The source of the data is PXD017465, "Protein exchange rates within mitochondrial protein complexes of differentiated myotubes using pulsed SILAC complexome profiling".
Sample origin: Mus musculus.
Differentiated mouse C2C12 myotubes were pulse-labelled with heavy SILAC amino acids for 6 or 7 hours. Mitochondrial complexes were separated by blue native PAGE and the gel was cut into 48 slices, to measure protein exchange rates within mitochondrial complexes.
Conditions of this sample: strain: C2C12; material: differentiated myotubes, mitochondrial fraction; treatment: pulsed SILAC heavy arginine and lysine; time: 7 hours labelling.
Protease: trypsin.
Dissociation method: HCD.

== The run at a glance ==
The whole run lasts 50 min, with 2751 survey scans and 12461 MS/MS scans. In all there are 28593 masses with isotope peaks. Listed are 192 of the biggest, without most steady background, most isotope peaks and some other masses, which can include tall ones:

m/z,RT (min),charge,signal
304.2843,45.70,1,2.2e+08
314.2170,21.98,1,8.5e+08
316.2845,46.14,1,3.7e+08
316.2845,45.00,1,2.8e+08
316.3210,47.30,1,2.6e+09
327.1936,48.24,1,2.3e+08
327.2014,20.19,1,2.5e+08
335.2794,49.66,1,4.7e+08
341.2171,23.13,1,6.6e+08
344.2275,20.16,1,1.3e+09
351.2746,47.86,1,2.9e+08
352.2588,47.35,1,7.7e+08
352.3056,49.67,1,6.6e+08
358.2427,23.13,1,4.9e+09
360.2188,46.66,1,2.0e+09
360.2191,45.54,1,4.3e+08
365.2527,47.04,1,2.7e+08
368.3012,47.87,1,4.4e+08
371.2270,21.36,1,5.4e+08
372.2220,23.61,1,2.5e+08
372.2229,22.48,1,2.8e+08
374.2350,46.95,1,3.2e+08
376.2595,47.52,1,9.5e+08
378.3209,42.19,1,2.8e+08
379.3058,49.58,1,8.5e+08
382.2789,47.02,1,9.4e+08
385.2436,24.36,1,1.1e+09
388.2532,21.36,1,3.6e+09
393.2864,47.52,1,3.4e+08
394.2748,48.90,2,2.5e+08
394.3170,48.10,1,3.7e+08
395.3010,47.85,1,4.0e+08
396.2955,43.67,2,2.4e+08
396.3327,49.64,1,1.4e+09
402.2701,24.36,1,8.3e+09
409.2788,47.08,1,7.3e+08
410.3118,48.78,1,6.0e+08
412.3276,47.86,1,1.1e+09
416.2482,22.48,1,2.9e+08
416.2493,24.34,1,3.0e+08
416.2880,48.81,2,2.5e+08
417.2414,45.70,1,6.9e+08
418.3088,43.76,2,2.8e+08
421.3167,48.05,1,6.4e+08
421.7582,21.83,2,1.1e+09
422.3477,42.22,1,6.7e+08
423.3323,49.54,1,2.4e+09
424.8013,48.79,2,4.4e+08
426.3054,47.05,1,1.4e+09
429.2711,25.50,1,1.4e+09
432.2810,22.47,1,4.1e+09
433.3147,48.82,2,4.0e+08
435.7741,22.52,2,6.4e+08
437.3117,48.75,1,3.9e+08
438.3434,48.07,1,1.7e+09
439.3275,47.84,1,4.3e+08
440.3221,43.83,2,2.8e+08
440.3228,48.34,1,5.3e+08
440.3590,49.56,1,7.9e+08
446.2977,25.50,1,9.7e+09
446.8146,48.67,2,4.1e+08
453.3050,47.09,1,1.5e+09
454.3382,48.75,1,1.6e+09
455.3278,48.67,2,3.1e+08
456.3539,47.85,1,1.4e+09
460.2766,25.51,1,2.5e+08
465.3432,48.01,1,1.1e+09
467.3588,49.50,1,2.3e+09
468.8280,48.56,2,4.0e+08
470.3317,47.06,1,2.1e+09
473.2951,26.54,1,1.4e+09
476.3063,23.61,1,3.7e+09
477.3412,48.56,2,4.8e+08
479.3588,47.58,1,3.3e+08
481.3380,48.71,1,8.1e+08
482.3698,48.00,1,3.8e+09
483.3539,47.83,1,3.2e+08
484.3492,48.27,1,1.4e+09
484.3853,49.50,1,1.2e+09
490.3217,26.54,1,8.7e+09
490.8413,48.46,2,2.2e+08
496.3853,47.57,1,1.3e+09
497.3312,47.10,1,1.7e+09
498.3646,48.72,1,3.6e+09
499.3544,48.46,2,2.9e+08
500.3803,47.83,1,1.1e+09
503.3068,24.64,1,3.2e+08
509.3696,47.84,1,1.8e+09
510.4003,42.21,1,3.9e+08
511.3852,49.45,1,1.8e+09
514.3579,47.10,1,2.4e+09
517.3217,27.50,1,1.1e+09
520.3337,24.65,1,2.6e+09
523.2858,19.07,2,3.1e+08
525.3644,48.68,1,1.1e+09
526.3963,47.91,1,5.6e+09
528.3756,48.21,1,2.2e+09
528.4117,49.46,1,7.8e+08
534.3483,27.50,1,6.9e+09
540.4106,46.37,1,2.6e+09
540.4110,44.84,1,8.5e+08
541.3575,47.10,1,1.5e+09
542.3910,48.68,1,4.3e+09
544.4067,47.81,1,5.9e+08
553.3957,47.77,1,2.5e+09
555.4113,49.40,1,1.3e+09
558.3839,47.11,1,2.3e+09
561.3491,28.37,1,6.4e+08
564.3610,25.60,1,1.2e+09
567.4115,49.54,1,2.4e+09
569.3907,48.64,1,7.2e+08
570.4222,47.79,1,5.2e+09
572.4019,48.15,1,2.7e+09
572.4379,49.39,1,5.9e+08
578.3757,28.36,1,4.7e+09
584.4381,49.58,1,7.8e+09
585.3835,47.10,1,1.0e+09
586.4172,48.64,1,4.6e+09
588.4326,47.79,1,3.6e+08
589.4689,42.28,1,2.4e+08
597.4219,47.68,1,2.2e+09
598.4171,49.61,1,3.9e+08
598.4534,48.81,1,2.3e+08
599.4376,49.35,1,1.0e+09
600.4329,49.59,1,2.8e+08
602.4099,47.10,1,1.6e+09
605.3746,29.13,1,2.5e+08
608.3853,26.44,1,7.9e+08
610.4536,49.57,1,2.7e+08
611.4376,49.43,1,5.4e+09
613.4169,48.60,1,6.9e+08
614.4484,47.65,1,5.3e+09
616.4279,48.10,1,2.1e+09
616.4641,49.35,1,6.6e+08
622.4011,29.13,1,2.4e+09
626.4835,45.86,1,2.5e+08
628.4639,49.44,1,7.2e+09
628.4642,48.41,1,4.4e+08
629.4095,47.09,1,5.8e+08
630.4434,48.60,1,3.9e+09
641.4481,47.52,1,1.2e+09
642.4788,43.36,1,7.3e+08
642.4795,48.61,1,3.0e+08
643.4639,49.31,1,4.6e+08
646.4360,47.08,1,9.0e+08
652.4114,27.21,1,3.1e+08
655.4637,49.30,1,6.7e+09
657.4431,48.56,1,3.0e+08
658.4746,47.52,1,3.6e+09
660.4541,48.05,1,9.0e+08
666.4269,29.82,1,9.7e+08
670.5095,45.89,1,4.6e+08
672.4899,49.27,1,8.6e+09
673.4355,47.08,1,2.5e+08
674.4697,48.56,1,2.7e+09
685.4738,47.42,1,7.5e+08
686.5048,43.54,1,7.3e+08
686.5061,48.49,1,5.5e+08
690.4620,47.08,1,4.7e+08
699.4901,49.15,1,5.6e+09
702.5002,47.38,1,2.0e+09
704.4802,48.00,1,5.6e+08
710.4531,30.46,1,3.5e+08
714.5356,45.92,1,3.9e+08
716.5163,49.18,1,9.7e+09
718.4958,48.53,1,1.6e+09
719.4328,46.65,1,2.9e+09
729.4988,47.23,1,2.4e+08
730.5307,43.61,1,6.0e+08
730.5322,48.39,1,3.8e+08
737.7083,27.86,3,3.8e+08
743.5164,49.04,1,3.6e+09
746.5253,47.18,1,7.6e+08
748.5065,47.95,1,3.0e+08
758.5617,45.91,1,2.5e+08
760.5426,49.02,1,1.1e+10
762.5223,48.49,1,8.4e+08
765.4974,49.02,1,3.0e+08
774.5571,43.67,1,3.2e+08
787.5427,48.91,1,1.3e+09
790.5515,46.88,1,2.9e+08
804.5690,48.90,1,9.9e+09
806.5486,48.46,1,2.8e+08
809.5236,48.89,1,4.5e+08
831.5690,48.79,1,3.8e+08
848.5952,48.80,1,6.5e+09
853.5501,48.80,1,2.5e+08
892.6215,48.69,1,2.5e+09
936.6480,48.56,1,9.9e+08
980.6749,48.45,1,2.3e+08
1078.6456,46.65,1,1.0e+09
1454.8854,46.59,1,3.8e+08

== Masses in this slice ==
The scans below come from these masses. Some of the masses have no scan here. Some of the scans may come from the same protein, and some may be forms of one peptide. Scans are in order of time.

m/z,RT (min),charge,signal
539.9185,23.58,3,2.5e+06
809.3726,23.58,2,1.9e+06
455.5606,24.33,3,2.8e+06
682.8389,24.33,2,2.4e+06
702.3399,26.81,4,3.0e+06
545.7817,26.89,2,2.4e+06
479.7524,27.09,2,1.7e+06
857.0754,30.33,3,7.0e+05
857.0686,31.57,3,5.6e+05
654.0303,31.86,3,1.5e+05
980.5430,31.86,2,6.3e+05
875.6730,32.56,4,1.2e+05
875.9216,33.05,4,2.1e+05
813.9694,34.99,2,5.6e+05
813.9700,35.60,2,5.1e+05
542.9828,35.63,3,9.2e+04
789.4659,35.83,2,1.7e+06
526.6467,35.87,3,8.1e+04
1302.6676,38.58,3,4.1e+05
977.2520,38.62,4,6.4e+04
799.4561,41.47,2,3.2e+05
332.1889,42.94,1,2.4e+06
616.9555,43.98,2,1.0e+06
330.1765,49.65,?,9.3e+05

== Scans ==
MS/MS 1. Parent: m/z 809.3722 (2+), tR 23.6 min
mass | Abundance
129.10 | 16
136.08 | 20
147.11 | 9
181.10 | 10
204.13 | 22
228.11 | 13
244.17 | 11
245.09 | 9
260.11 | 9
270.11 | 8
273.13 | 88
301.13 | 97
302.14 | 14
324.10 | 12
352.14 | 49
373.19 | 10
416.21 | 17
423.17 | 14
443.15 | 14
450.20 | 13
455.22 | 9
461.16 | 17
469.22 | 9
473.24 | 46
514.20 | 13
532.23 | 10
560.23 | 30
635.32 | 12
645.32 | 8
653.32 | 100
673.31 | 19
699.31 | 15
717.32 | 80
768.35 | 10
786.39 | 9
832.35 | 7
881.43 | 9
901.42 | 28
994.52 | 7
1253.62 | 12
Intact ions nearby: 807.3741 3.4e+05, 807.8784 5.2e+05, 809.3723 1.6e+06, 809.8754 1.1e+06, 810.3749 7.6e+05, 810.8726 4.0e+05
Interpreted peaks:
147.11  y1
204.13  y2
416.21  y4
473.24  y5
717.32  y7
832.35  y8
301.13  b2
461.16  b3
560.23  b4
673.31  b5
786.39  b6
901.42  b7
129.10  y1-H2O
302.14  y3-NH3
455.22  y5-H2O
653.32  y7-CH4SO
699.31  y7-H2O
768.35  y8-CH4SO
881.43  y9-CH4SO
994.52  y10-CH4SO
1253.62  y12-CH4SO
443.15  b3-H2O
273.13  a2
532.23  a4
645.32  a5
245.09  PM[+15.9949] internal
260.11  C[+57.0215]V internal
270.11  GPD internal
324.10  YC[+57.0215] internal
373.19  C[+57.0215]VI internal
423.17  YC[+57.0215]V internal
514.20  PM[+15.9949]GPD internal
136.08  Y immonium
Hits: {"HYC[+57.0215]VILDPM[+15.9949]GPDGK": "98%"}
From: Major vault protein (Mvp, Q9EQK5)

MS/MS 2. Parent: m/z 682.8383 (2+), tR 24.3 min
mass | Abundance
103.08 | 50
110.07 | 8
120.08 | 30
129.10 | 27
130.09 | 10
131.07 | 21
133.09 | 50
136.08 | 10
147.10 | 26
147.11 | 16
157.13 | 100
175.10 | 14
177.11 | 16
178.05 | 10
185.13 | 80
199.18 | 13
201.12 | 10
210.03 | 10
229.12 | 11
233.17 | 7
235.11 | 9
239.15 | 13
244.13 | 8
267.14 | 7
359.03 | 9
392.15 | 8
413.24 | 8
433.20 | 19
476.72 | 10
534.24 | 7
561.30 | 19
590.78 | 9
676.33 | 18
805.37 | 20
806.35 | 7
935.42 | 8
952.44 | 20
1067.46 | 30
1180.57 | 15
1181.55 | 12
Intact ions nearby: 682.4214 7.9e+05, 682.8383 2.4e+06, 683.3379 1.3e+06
Interpreted peaks:
147.11  y1
433.20  y4
561.30  y5
676.33  y6
805.37  y7
952.44  y8
476.72  y8 2+
1067.46  y9
534.24  y9 2+
590.78  y10 2+
185.13  b2
413.24  b4
129.10  y1-H2O
130.09  y1-NH3
244.13  y2-H2O
935.42  y8-NH3
157.13  a2
201.12  LD-CO internal
229.12  LD internal
392.15  DFE internal
120.08  F immonium
Hits: {"ALLDFEDKNGDK": "99%"}
From: Major vault protein (Mvp, Q9EQK5)

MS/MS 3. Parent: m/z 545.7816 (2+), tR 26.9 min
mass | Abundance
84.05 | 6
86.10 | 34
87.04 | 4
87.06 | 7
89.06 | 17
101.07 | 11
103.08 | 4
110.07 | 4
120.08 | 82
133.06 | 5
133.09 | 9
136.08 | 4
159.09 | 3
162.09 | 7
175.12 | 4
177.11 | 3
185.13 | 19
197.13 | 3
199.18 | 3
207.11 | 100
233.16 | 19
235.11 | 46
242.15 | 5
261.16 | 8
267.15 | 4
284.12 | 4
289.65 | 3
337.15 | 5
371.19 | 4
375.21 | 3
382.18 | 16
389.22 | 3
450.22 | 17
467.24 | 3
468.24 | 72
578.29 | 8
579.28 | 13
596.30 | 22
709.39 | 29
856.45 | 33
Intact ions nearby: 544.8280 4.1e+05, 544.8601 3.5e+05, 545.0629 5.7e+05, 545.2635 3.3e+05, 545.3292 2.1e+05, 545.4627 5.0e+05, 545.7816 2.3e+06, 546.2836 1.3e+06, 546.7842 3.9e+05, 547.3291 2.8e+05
Interpreted peaks:
185.13  y1
371.19  y3
468.24  y4
596.30  y5
709.39  y6
856.45  y7
235.11  b2
382.18  b3
578.29  y5-H2O
579.28  y5-NH3
289.65  y5-H2O 2+
207.11  a2
233.16  FL-CO internal
242.15  LQ internal
261.16  FL internal
284.12  PGE internal
389.22  FLQ internal
84.05  E-H2O immonium
86.10  L/I immonium
101.07  Q immonium
120.08  F immonium
Hits: {"SFFLQPGER[+10.0083]": "99%"}
From: Major vault protein (Mvp, Q9EQK5)

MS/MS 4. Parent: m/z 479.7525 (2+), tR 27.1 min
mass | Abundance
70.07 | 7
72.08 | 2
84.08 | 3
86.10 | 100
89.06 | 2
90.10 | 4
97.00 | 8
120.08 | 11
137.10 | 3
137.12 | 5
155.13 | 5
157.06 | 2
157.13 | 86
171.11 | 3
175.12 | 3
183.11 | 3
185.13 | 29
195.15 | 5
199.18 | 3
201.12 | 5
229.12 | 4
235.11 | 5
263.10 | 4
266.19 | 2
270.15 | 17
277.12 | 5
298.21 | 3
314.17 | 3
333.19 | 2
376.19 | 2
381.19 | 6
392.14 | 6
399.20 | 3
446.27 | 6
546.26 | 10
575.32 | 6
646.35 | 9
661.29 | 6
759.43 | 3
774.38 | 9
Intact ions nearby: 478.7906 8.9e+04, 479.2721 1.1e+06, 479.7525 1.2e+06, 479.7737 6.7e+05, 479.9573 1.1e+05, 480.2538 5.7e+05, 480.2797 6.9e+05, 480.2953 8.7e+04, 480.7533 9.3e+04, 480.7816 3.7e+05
Relative to scan 2, the neutral mass is about 406.17 Da lighter. Shared peaks include scan 2's b2. Shifted by that mass: that scan's y5 to 155.13 (y1 here), y6 to 270.15 (y2 here), y7 to 399.20 (y3 here), y8 to 546.26 (y4 here), y9 to 661.29 (y5 here).
Interpreted peaks:
155.13  y1
270.15  y2
399.20  y3
546.26  y4
661.29  y5
774.38  y6
185.13  b2
298.21  b3
137.12  y1-H2O
381.19  y3-H2O
157.13  a2
201.12  LD-CO internal
229.12  LD internal
235.11  DF-CO internal
263.10  DF internal
277.12  FE internal
376.19  LDF internal
392.14  DFE internal
86.10  L/I immonium
120.08  F immonium
Hits: {"ALLDFEDK[+8.0142]": "99%"}
From: Major vault protein (Mvp, Q9EQK5)

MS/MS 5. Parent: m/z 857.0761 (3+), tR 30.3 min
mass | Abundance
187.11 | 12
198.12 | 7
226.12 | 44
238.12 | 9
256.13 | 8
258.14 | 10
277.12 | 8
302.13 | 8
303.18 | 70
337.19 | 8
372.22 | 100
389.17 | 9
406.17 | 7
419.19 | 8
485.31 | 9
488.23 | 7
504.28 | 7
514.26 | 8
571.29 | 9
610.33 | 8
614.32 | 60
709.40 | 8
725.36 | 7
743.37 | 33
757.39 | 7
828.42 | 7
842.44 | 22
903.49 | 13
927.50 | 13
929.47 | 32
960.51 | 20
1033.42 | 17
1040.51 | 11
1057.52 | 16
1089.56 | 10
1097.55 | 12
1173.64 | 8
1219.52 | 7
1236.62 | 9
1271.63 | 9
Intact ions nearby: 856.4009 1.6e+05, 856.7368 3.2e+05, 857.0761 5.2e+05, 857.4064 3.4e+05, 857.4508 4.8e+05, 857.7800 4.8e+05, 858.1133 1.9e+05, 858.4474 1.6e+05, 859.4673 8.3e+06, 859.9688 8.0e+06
Interpreted peaks:
372.22  y3
485.31  y4
903.49  y8
960.51  y9
1089.56  y10
1236.62  y11
514.26  b5
1033.42  b10
1219.52  b11
258.14  y2-NH3
725.36  b8-CH4SO
238.12  PGT-H2O internal
256.13  PGT internal
419.19  PGTY internal
Hits: {"NGDKVM[+15.9949]AGDEWLFEGPGTYIPQK as its M+1 isotope": "90%"}
From: Major vault protein (Mvp, Q9EQK5)

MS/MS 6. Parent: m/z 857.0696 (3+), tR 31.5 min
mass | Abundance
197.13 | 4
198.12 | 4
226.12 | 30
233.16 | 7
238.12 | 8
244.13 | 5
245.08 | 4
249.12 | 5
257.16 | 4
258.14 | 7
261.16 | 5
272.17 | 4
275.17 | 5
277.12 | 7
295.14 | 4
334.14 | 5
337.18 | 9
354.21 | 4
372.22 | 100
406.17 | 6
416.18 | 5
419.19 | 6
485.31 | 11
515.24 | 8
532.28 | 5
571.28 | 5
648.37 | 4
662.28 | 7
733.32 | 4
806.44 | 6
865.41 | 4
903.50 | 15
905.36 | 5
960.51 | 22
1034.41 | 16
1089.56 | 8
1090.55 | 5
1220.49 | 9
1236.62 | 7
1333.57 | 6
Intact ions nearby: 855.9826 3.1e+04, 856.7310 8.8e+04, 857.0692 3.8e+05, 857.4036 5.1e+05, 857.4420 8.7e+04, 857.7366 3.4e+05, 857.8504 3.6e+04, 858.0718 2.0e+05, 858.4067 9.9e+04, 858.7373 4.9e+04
Interpreted peaks:
275.17  y2
372.22  y3
485.31  y4
648.37  y5
806.44  y7
903.50  y8
960.51  y9
1089.56  y10
1236.62  y11
416.18  b4
515.24  b5
662.28  b6
733.32  b7
905.36  b9
1034.41  b10
1220.49  b11
1333.57  b12
257.16  y2-H2O
258.14  y2-NH3
354.21  y3-H2O
249.12  b5-H2O 2+
198.12  PQ-CO internal
226.12  PQ internal
233.16  LF-CO internal
244.13  DK internal
245.08  DE internal
261.16  LF internal
277.12  FE internal
334.14  FEG internal
419.19  PGTY internal
532.28  PGTYI internal
Hits: {"N[+0.9840]GDKVM[+15.9949]AGDEWLFEGPGTYIPQK": "95%"}
From: Major vault protein (Mvp, Q9EQK5)

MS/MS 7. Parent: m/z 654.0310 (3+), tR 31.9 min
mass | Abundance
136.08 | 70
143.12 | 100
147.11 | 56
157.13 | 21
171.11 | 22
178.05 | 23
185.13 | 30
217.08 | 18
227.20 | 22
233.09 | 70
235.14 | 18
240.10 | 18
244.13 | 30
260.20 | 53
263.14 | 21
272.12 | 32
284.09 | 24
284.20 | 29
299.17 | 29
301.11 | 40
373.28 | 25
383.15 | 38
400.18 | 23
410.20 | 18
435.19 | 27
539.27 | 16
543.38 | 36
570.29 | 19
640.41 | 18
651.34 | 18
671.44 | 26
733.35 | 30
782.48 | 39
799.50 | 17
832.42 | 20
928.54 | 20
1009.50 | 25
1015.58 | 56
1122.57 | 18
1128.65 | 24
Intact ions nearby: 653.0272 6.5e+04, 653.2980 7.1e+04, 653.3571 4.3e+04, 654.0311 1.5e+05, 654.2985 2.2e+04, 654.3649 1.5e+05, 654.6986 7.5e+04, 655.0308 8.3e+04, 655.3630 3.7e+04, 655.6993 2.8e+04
Interpreted peaks:
147.11  y1
260.20  y2
373.28  y3
543.38  y5
671.44  y6
799.50  y7
928.54  y8
1015.58  y9
1128.65  y10
171.11  b2
299.17  b3
570.29  b5
733.35  b6
832.42  b7
782.48  y7-NH3
143.12  a2
217.08  SE internal
235.14  VY-CO internal
244.13  D[+57.0215]V-CO internal
263.14  VY internal
272.12  D[+57.0215]V internal
284.20  GLL internal
301.11  QD[+57.0215] internal
400.18  QD[+57.0215]V internal
435.19  D[+57.0215]VY internal
136.08  Y immonium
Hits: {"GIQD[+57.0215]VYVLSEQQGLLLK": "70%"}
From: Major vault protein (Mvp, Q9EQK5), if the peptide is right

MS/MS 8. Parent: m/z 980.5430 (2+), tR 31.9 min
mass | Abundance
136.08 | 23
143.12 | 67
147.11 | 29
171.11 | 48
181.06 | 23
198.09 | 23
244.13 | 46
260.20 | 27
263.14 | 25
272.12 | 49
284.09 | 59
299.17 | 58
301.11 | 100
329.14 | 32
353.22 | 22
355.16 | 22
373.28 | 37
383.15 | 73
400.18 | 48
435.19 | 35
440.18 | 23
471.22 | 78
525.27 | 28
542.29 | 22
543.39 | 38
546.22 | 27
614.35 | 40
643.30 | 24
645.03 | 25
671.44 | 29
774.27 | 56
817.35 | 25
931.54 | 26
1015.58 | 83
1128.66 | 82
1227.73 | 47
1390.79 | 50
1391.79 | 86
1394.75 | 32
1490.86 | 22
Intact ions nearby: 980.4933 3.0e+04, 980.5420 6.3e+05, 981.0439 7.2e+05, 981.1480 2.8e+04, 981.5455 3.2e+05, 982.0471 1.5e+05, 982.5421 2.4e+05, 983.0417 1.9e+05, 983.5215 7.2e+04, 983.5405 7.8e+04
Interpreted peaks:
147.11  y1
260.20  y2
373.28  y3
543.39  y5
671.44  y6
1015.58  y9
1128.66  y10
1227.73  y11
1390.79  y12
171.11  b2
299.17  b3
471.22  b4
143.12  a2
244.13  D[+57.0215]V-CO internal
263.14  VY internal
272.12  D[+57.0215]V internal
301.11  QD[+57.0215] internal
400.18  QD[+57.0215]V internal
435.19  D[+57.0215]VY internal
136.08  Y immonium
Hits: {"GIQD[+57.0215]VYVLSEQQGLLLK": "90%"}
From: Major vault protein (Mvp, Q9EQK5)

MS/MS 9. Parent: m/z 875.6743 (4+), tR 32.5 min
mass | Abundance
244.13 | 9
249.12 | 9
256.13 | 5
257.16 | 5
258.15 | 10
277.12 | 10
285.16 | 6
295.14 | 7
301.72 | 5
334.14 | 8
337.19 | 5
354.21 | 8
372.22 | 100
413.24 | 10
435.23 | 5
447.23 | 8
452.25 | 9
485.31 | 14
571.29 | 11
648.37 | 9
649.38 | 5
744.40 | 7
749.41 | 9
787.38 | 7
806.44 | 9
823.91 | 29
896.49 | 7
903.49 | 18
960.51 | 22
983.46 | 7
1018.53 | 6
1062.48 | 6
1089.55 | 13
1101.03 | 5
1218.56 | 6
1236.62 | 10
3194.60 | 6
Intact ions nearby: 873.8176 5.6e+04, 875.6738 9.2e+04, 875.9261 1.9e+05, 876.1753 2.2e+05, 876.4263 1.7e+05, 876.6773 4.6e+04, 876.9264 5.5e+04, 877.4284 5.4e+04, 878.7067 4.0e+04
Relative to scan 6, the neutral mass is about 930.48 Da heavier. Recurring here: that scan's y3, y4, y5, y7, y8, y9, y10 and y11.
Interpreted peaks:
372.22  y3
485.31  y4
648.37  y5
749.41  y6
806.44  y7
903.49  y8
452.25  y8 2+
960.51  y9
1089.55  y10
1236.62  y11
413.24  b4
1218.56  b11
257.16  y2-H2O
258.15  y2-NH3
354.21  y3-H2O
823.91  y14-H2O 2+
244.13  DK internal
249.12  FE-CO internal
256.13  PGT internal
277.12  FE internal
334.14  FEG internal
Hits: {"ALLDFEDKNGDKVM[+15.9949]AGDEWLFEGPGTYIPQK": "90%"}
From: Major vault protein (Mvp, Q9EQK5)

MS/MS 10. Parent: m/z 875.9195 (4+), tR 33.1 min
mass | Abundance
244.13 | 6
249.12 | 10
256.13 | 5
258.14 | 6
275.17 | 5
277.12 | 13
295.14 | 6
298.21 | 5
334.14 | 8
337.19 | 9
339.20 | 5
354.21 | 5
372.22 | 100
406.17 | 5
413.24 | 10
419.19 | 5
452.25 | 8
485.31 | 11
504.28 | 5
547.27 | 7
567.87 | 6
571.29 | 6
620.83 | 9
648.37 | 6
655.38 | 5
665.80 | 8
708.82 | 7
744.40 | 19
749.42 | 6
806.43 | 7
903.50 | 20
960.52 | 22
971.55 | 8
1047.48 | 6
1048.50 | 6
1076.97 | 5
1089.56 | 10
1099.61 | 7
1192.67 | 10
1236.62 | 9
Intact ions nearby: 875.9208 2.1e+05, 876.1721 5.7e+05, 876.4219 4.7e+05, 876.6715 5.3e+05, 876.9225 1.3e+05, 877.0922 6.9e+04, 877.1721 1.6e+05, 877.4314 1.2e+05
Relative to scan 9, the neutral mass is about 0.98 Da heavier. The peaks in common include that scan's y5, y6, y7, y8, y8 2+, y9, y10 and y11.
Interpreted peaks:
275.17  y2
372.22  y3
485.31  y4
648.37  y5
749.42  y6
806.43  y7
903.50  y8
452.25  y8 2+
960.52  y9
1089.56  y10
1236.62  y11
298.21  b3
413.24  b4
1047.48  b9
258.14  y2-NH3
354.21  y3-H2O
665.80  b12-NH3 2+
244.13  DK internal
249.12  FE-CO internal
256.13  PGT internal
277.12  FE internal
334.14  FEG internal
339.20  IPQ internal
419.19  PGTY internal
Hits: {"ALLDFEDKN[+0.9840]GDKVM[+15.9949]AGDEWLFEGPGTYIPQK": "70%"}
From: Major vault protein (Mvp, Q9EQK5), if the peptide is right

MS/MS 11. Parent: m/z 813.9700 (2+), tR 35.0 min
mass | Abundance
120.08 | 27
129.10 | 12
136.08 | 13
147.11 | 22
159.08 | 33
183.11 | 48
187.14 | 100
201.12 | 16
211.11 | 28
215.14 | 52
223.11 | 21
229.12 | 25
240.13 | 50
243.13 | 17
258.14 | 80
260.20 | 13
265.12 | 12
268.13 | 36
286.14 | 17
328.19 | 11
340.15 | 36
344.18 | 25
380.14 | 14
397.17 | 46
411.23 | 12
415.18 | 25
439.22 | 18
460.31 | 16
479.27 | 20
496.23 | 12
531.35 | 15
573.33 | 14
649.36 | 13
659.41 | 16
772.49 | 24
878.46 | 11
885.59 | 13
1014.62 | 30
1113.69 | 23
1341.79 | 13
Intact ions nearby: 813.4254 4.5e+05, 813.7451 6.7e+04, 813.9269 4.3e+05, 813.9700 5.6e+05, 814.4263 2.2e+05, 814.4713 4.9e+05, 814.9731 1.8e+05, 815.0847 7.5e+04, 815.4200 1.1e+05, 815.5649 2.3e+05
Interpreted peaks:
147.11  y1
260.20  y2
460.31  y4
531.35  y5
659.41  y6
772.49  y7
1014.62  y9
1113.69  y10
1341.79  y12
286.14  b2
415.18  b3
129.10  y1-H2O
268.13  b2-H2O
397.17  b3-H2O
496.23  b4-H2O
159.08  a1
258.14  a2
183.11  TV-H2O internal
201.12  TV internal
211.11  VE-H2O internal
215.14  EI-CO internal
229.12  VE internal
243.13  EI internal
328.19  VEV internal
Hits: {"E[+57.0215]VEVVEIIQATVIK": "60%", "EVE[+57.0215]VVEIIQATVIK": "10%"}
From: Major vault protein (Mvp, Q9EQK5), if the peptide is right

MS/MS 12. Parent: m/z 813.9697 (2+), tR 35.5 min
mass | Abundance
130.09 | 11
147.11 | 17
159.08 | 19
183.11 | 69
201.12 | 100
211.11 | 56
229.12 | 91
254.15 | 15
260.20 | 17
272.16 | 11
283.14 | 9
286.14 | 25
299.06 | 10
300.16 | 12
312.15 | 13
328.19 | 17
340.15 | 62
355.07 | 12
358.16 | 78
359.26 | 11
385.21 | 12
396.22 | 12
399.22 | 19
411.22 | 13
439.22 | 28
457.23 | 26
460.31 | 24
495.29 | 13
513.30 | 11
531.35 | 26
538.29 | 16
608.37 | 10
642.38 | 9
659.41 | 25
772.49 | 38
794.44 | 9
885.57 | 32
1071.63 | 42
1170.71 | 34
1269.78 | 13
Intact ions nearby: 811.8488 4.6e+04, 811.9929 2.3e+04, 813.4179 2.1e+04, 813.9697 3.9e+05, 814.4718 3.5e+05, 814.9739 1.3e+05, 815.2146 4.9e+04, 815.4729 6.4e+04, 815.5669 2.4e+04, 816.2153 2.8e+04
Interpreted peaks:
147.11  y1
260.20  y2
359.26  y3
460.31  y4
531.35  y5
659.41  y6
772.49  y7
885.57  y8
1071.63  y9
1170.71  y10
1269.78  y11
229.12  b2
358.16  b3
457.23  b4
130.09  y1-NH3
642.38  y6-NH3
211.11  b2-H2O
340.15  b3-H2O
439.22  b4-H2O
538.29  b5-H2O
201.12  a2
254.15  ATV-H2O internal
272.16  ATV internal
286.14  VE[+57.0215] internal
300.16  E[+57.0215]I internal
328.19  VEV internal
385.21  VVE[+57.0215] internal
399.22  VE[+57.0215]I internal
Hits: {"EVEVVE[+57.0215]IIQATVIK": "90%"}
From: Major vault protein (Mvp, Q9EQK5)

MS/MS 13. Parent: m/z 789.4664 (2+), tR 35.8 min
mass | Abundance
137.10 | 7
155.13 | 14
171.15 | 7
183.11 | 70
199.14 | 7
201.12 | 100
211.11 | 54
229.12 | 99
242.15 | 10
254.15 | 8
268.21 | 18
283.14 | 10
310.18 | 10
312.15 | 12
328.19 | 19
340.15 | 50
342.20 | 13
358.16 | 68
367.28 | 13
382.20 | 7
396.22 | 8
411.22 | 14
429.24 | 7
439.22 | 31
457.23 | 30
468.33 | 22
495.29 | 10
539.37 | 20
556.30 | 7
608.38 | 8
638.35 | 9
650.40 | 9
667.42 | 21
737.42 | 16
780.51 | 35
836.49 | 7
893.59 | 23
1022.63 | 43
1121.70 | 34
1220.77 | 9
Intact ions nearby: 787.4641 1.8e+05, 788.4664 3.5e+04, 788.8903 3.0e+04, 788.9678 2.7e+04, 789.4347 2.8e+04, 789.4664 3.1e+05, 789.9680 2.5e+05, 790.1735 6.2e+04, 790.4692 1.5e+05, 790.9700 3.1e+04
Relative to scan 12, this peptide measures about 49.01 Da lighter. Shared peaks include that scan's b2, b3 and b4. Shifted by that mass: scan 12's y9 to 1022.63, y10 to 1121.70, y11 to 1220.77.
Interpreted peaks:
155.13  y1
268.21  y2
367.28  y3
468.33  y4
539.37  y5
667.42  y6
780.51  y7
893.59  y8
1022.63  y9
1121.70  y10
1220.77  y11
229.12  b2
358.16  b3
457.23  b4
556.30  b5
650.40  y6-NH3
211.11  b2-H2O
340.15  b3-H2O
439.22  b4-H2O
201.12  a2
429.24  a4
171.15  VV-CO internal
199.14  VV internal
242.15  IQ internal
310.18  VEV-H2O internal
328.19  VEV internal
342.20  VEI internal
Hits: {"EVEVVEIIQATVIK[+8.0142]": "99%"}
From: Major vault protein (Mvp, Q9EQK5)

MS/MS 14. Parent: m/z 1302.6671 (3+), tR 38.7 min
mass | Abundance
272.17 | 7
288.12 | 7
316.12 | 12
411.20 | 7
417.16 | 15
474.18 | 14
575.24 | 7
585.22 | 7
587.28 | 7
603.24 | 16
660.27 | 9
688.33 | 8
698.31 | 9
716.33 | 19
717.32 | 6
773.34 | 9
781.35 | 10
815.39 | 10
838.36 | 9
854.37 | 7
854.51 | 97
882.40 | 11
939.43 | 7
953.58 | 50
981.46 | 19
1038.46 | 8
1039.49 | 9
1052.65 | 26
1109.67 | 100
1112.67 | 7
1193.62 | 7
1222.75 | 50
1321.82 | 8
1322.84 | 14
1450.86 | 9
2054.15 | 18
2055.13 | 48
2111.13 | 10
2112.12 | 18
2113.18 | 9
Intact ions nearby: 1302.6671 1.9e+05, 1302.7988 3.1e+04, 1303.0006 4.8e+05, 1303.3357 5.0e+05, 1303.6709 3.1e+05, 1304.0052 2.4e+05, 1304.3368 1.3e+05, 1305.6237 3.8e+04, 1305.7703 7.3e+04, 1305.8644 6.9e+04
Interpreted peaks: none
Hits: no peptide assigned

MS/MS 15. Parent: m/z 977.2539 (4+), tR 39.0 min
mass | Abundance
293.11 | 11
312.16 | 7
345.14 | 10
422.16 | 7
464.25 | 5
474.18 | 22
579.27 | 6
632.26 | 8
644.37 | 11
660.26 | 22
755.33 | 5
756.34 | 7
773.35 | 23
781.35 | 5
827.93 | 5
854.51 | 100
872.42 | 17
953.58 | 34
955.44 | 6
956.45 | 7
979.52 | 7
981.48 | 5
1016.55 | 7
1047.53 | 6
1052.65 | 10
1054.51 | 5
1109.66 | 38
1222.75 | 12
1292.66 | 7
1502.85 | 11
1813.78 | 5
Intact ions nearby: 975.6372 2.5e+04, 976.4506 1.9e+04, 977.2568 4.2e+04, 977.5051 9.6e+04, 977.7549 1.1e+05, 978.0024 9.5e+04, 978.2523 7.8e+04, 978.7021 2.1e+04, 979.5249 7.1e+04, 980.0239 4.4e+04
Interpreted peaks:
644.37  y6
854.51  y8
953.58  y9
1052.65  y10
1109.66  y11
1222.75  y12
345.14  b3
474.18  b4
660.26  b5
773.35  b6
872.42  b7
755.33  b6-H2O
955.44  b8-H2O
1054.51  b9-H2O
632.26  a5
293.11  YE internal
312.16  VPD internal
422.16  YEE internal
956.45  b8-H2O 13C
Hits: {"[+57.0215]-TGEEWLVTVQDTEAHVPDVYEEVLGVVPITTLGPR": "30%", "TGE[+57.0215]EWLVTVQDTEAHVPDVYEEVLGVVPITTLGPR": "5%"}
From: Major vault protein (Mvp, Q9EQK5), if the peptide is right

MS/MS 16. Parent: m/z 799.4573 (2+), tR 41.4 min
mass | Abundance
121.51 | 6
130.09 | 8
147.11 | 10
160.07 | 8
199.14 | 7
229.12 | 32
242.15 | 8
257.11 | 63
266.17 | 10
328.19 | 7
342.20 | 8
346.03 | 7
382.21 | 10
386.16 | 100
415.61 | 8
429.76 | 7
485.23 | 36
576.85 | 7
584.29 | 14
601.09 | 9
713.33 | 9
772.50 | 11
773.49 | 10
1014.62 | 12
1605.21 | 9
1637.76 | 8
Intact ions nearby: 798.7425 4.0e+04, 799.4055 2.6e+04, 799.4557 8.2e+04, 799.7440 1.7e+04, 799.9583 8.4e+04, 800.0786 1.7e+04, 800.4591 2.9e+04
Interpreted peaks:
147.11  y1
772.50  y7
1014.62  y9
257.11  b2
386.16  b3
485.23  b4
584.29  b5
713.33  b6
130.09  y1-NH3
229.12  a2
199.14  VV internal
242.15  IQ internal
328.19  VEV internal
342.20  VEI internal
Hits: {"[+27.9949]-EVEVVEIIQATVIK": "90%"}
From: Major vault protein (Mvp, Q9EQK5)

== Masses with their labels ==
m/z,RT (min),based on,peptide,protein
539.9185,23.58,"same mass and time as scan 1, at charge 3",HYC[+57.0215]VILDPM[+15.9949]GPDGK,Mvp
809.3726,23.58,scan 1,HYC[+57.0215]VILDPM[+15.9949]GPDGK,Mvp
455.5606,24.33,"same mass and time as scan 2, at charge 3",ALLDFEDKNGDK,Mvp
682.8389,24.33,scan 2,ALLDFEDKNGDK,Mvp
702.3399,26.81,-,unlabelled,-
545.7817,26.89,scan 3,SFFLQPGER[+10.0083],Mvp
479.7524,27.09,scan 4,ALLDFEDK[+8.0142],Mvp
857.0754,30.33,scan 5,NGDKVM[+15.9949]AGDEWLFEGPGTYIPQK as its M+1 isotope,Mvp
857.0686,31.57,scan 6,N[+0.9840]GDKVM[+15.9949]AGDEWLFEGPGTYIPQK,Mvp
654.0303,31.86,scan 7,GIQD[+57.0215]VYVLSEQQGLLLK (uncertain),"Mvp, if the peptide is right"
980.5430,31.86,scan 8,GIQD[+57.0215]VYVLSEQQGLLLK,Mvp
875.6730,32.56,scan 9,ALLDFEDKNGDKVM[+15.9949]AGDEWLFEGPGTYIPQK,Mvp
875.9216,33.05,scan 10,ALLDFEDKN[+0.9840]GDKVM[+15.9949]AGDEWLFEGPGTYIPQK (uncertain),"Mvp, if the peptide is right"
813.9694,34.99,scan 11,E[+57.0215]VEVVEIIQATVIK (uncertain),"Mvp, if the peptide is right"
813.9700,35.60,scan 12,EVEVVE[+57.0215]IIQATVIK,Mvp
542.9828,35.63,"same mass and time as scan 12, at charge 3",EVEVVE[+57.0215]IIQATVIK,Mvp
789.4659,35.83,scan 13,EVEVVEIIQATVIK[+8.0142],Mvp
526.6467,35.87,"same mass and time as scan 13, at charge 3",EVEVVEIIQATVIK[+8.0142],Mvp
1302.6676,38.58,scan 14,unlabelled,-
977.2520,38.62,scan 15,[+57.0215]-TGEEWLVTVQDTEAHVPDVYEEVLGVVPITTLGPR (only a guess),"Mvp, if the peptide is right"
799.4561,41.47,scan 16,[+27.9949]-EVEVVEIIQATVIK,Mvp
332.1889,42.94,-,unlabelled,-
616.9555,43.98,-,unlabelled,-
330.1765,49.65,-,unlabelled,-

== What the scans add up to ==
- Scans 1, 2, 3, 4, 5, 6, 8, 9, 12, 13 and 16: 8 peptides of Major vault protein (Mvp, Q9EQK5). These scans cover residues 125-169, 280-293, 307-315 and 319-335 of its 861 residues. Scans 7, 10, 11 and 15 may belong here too.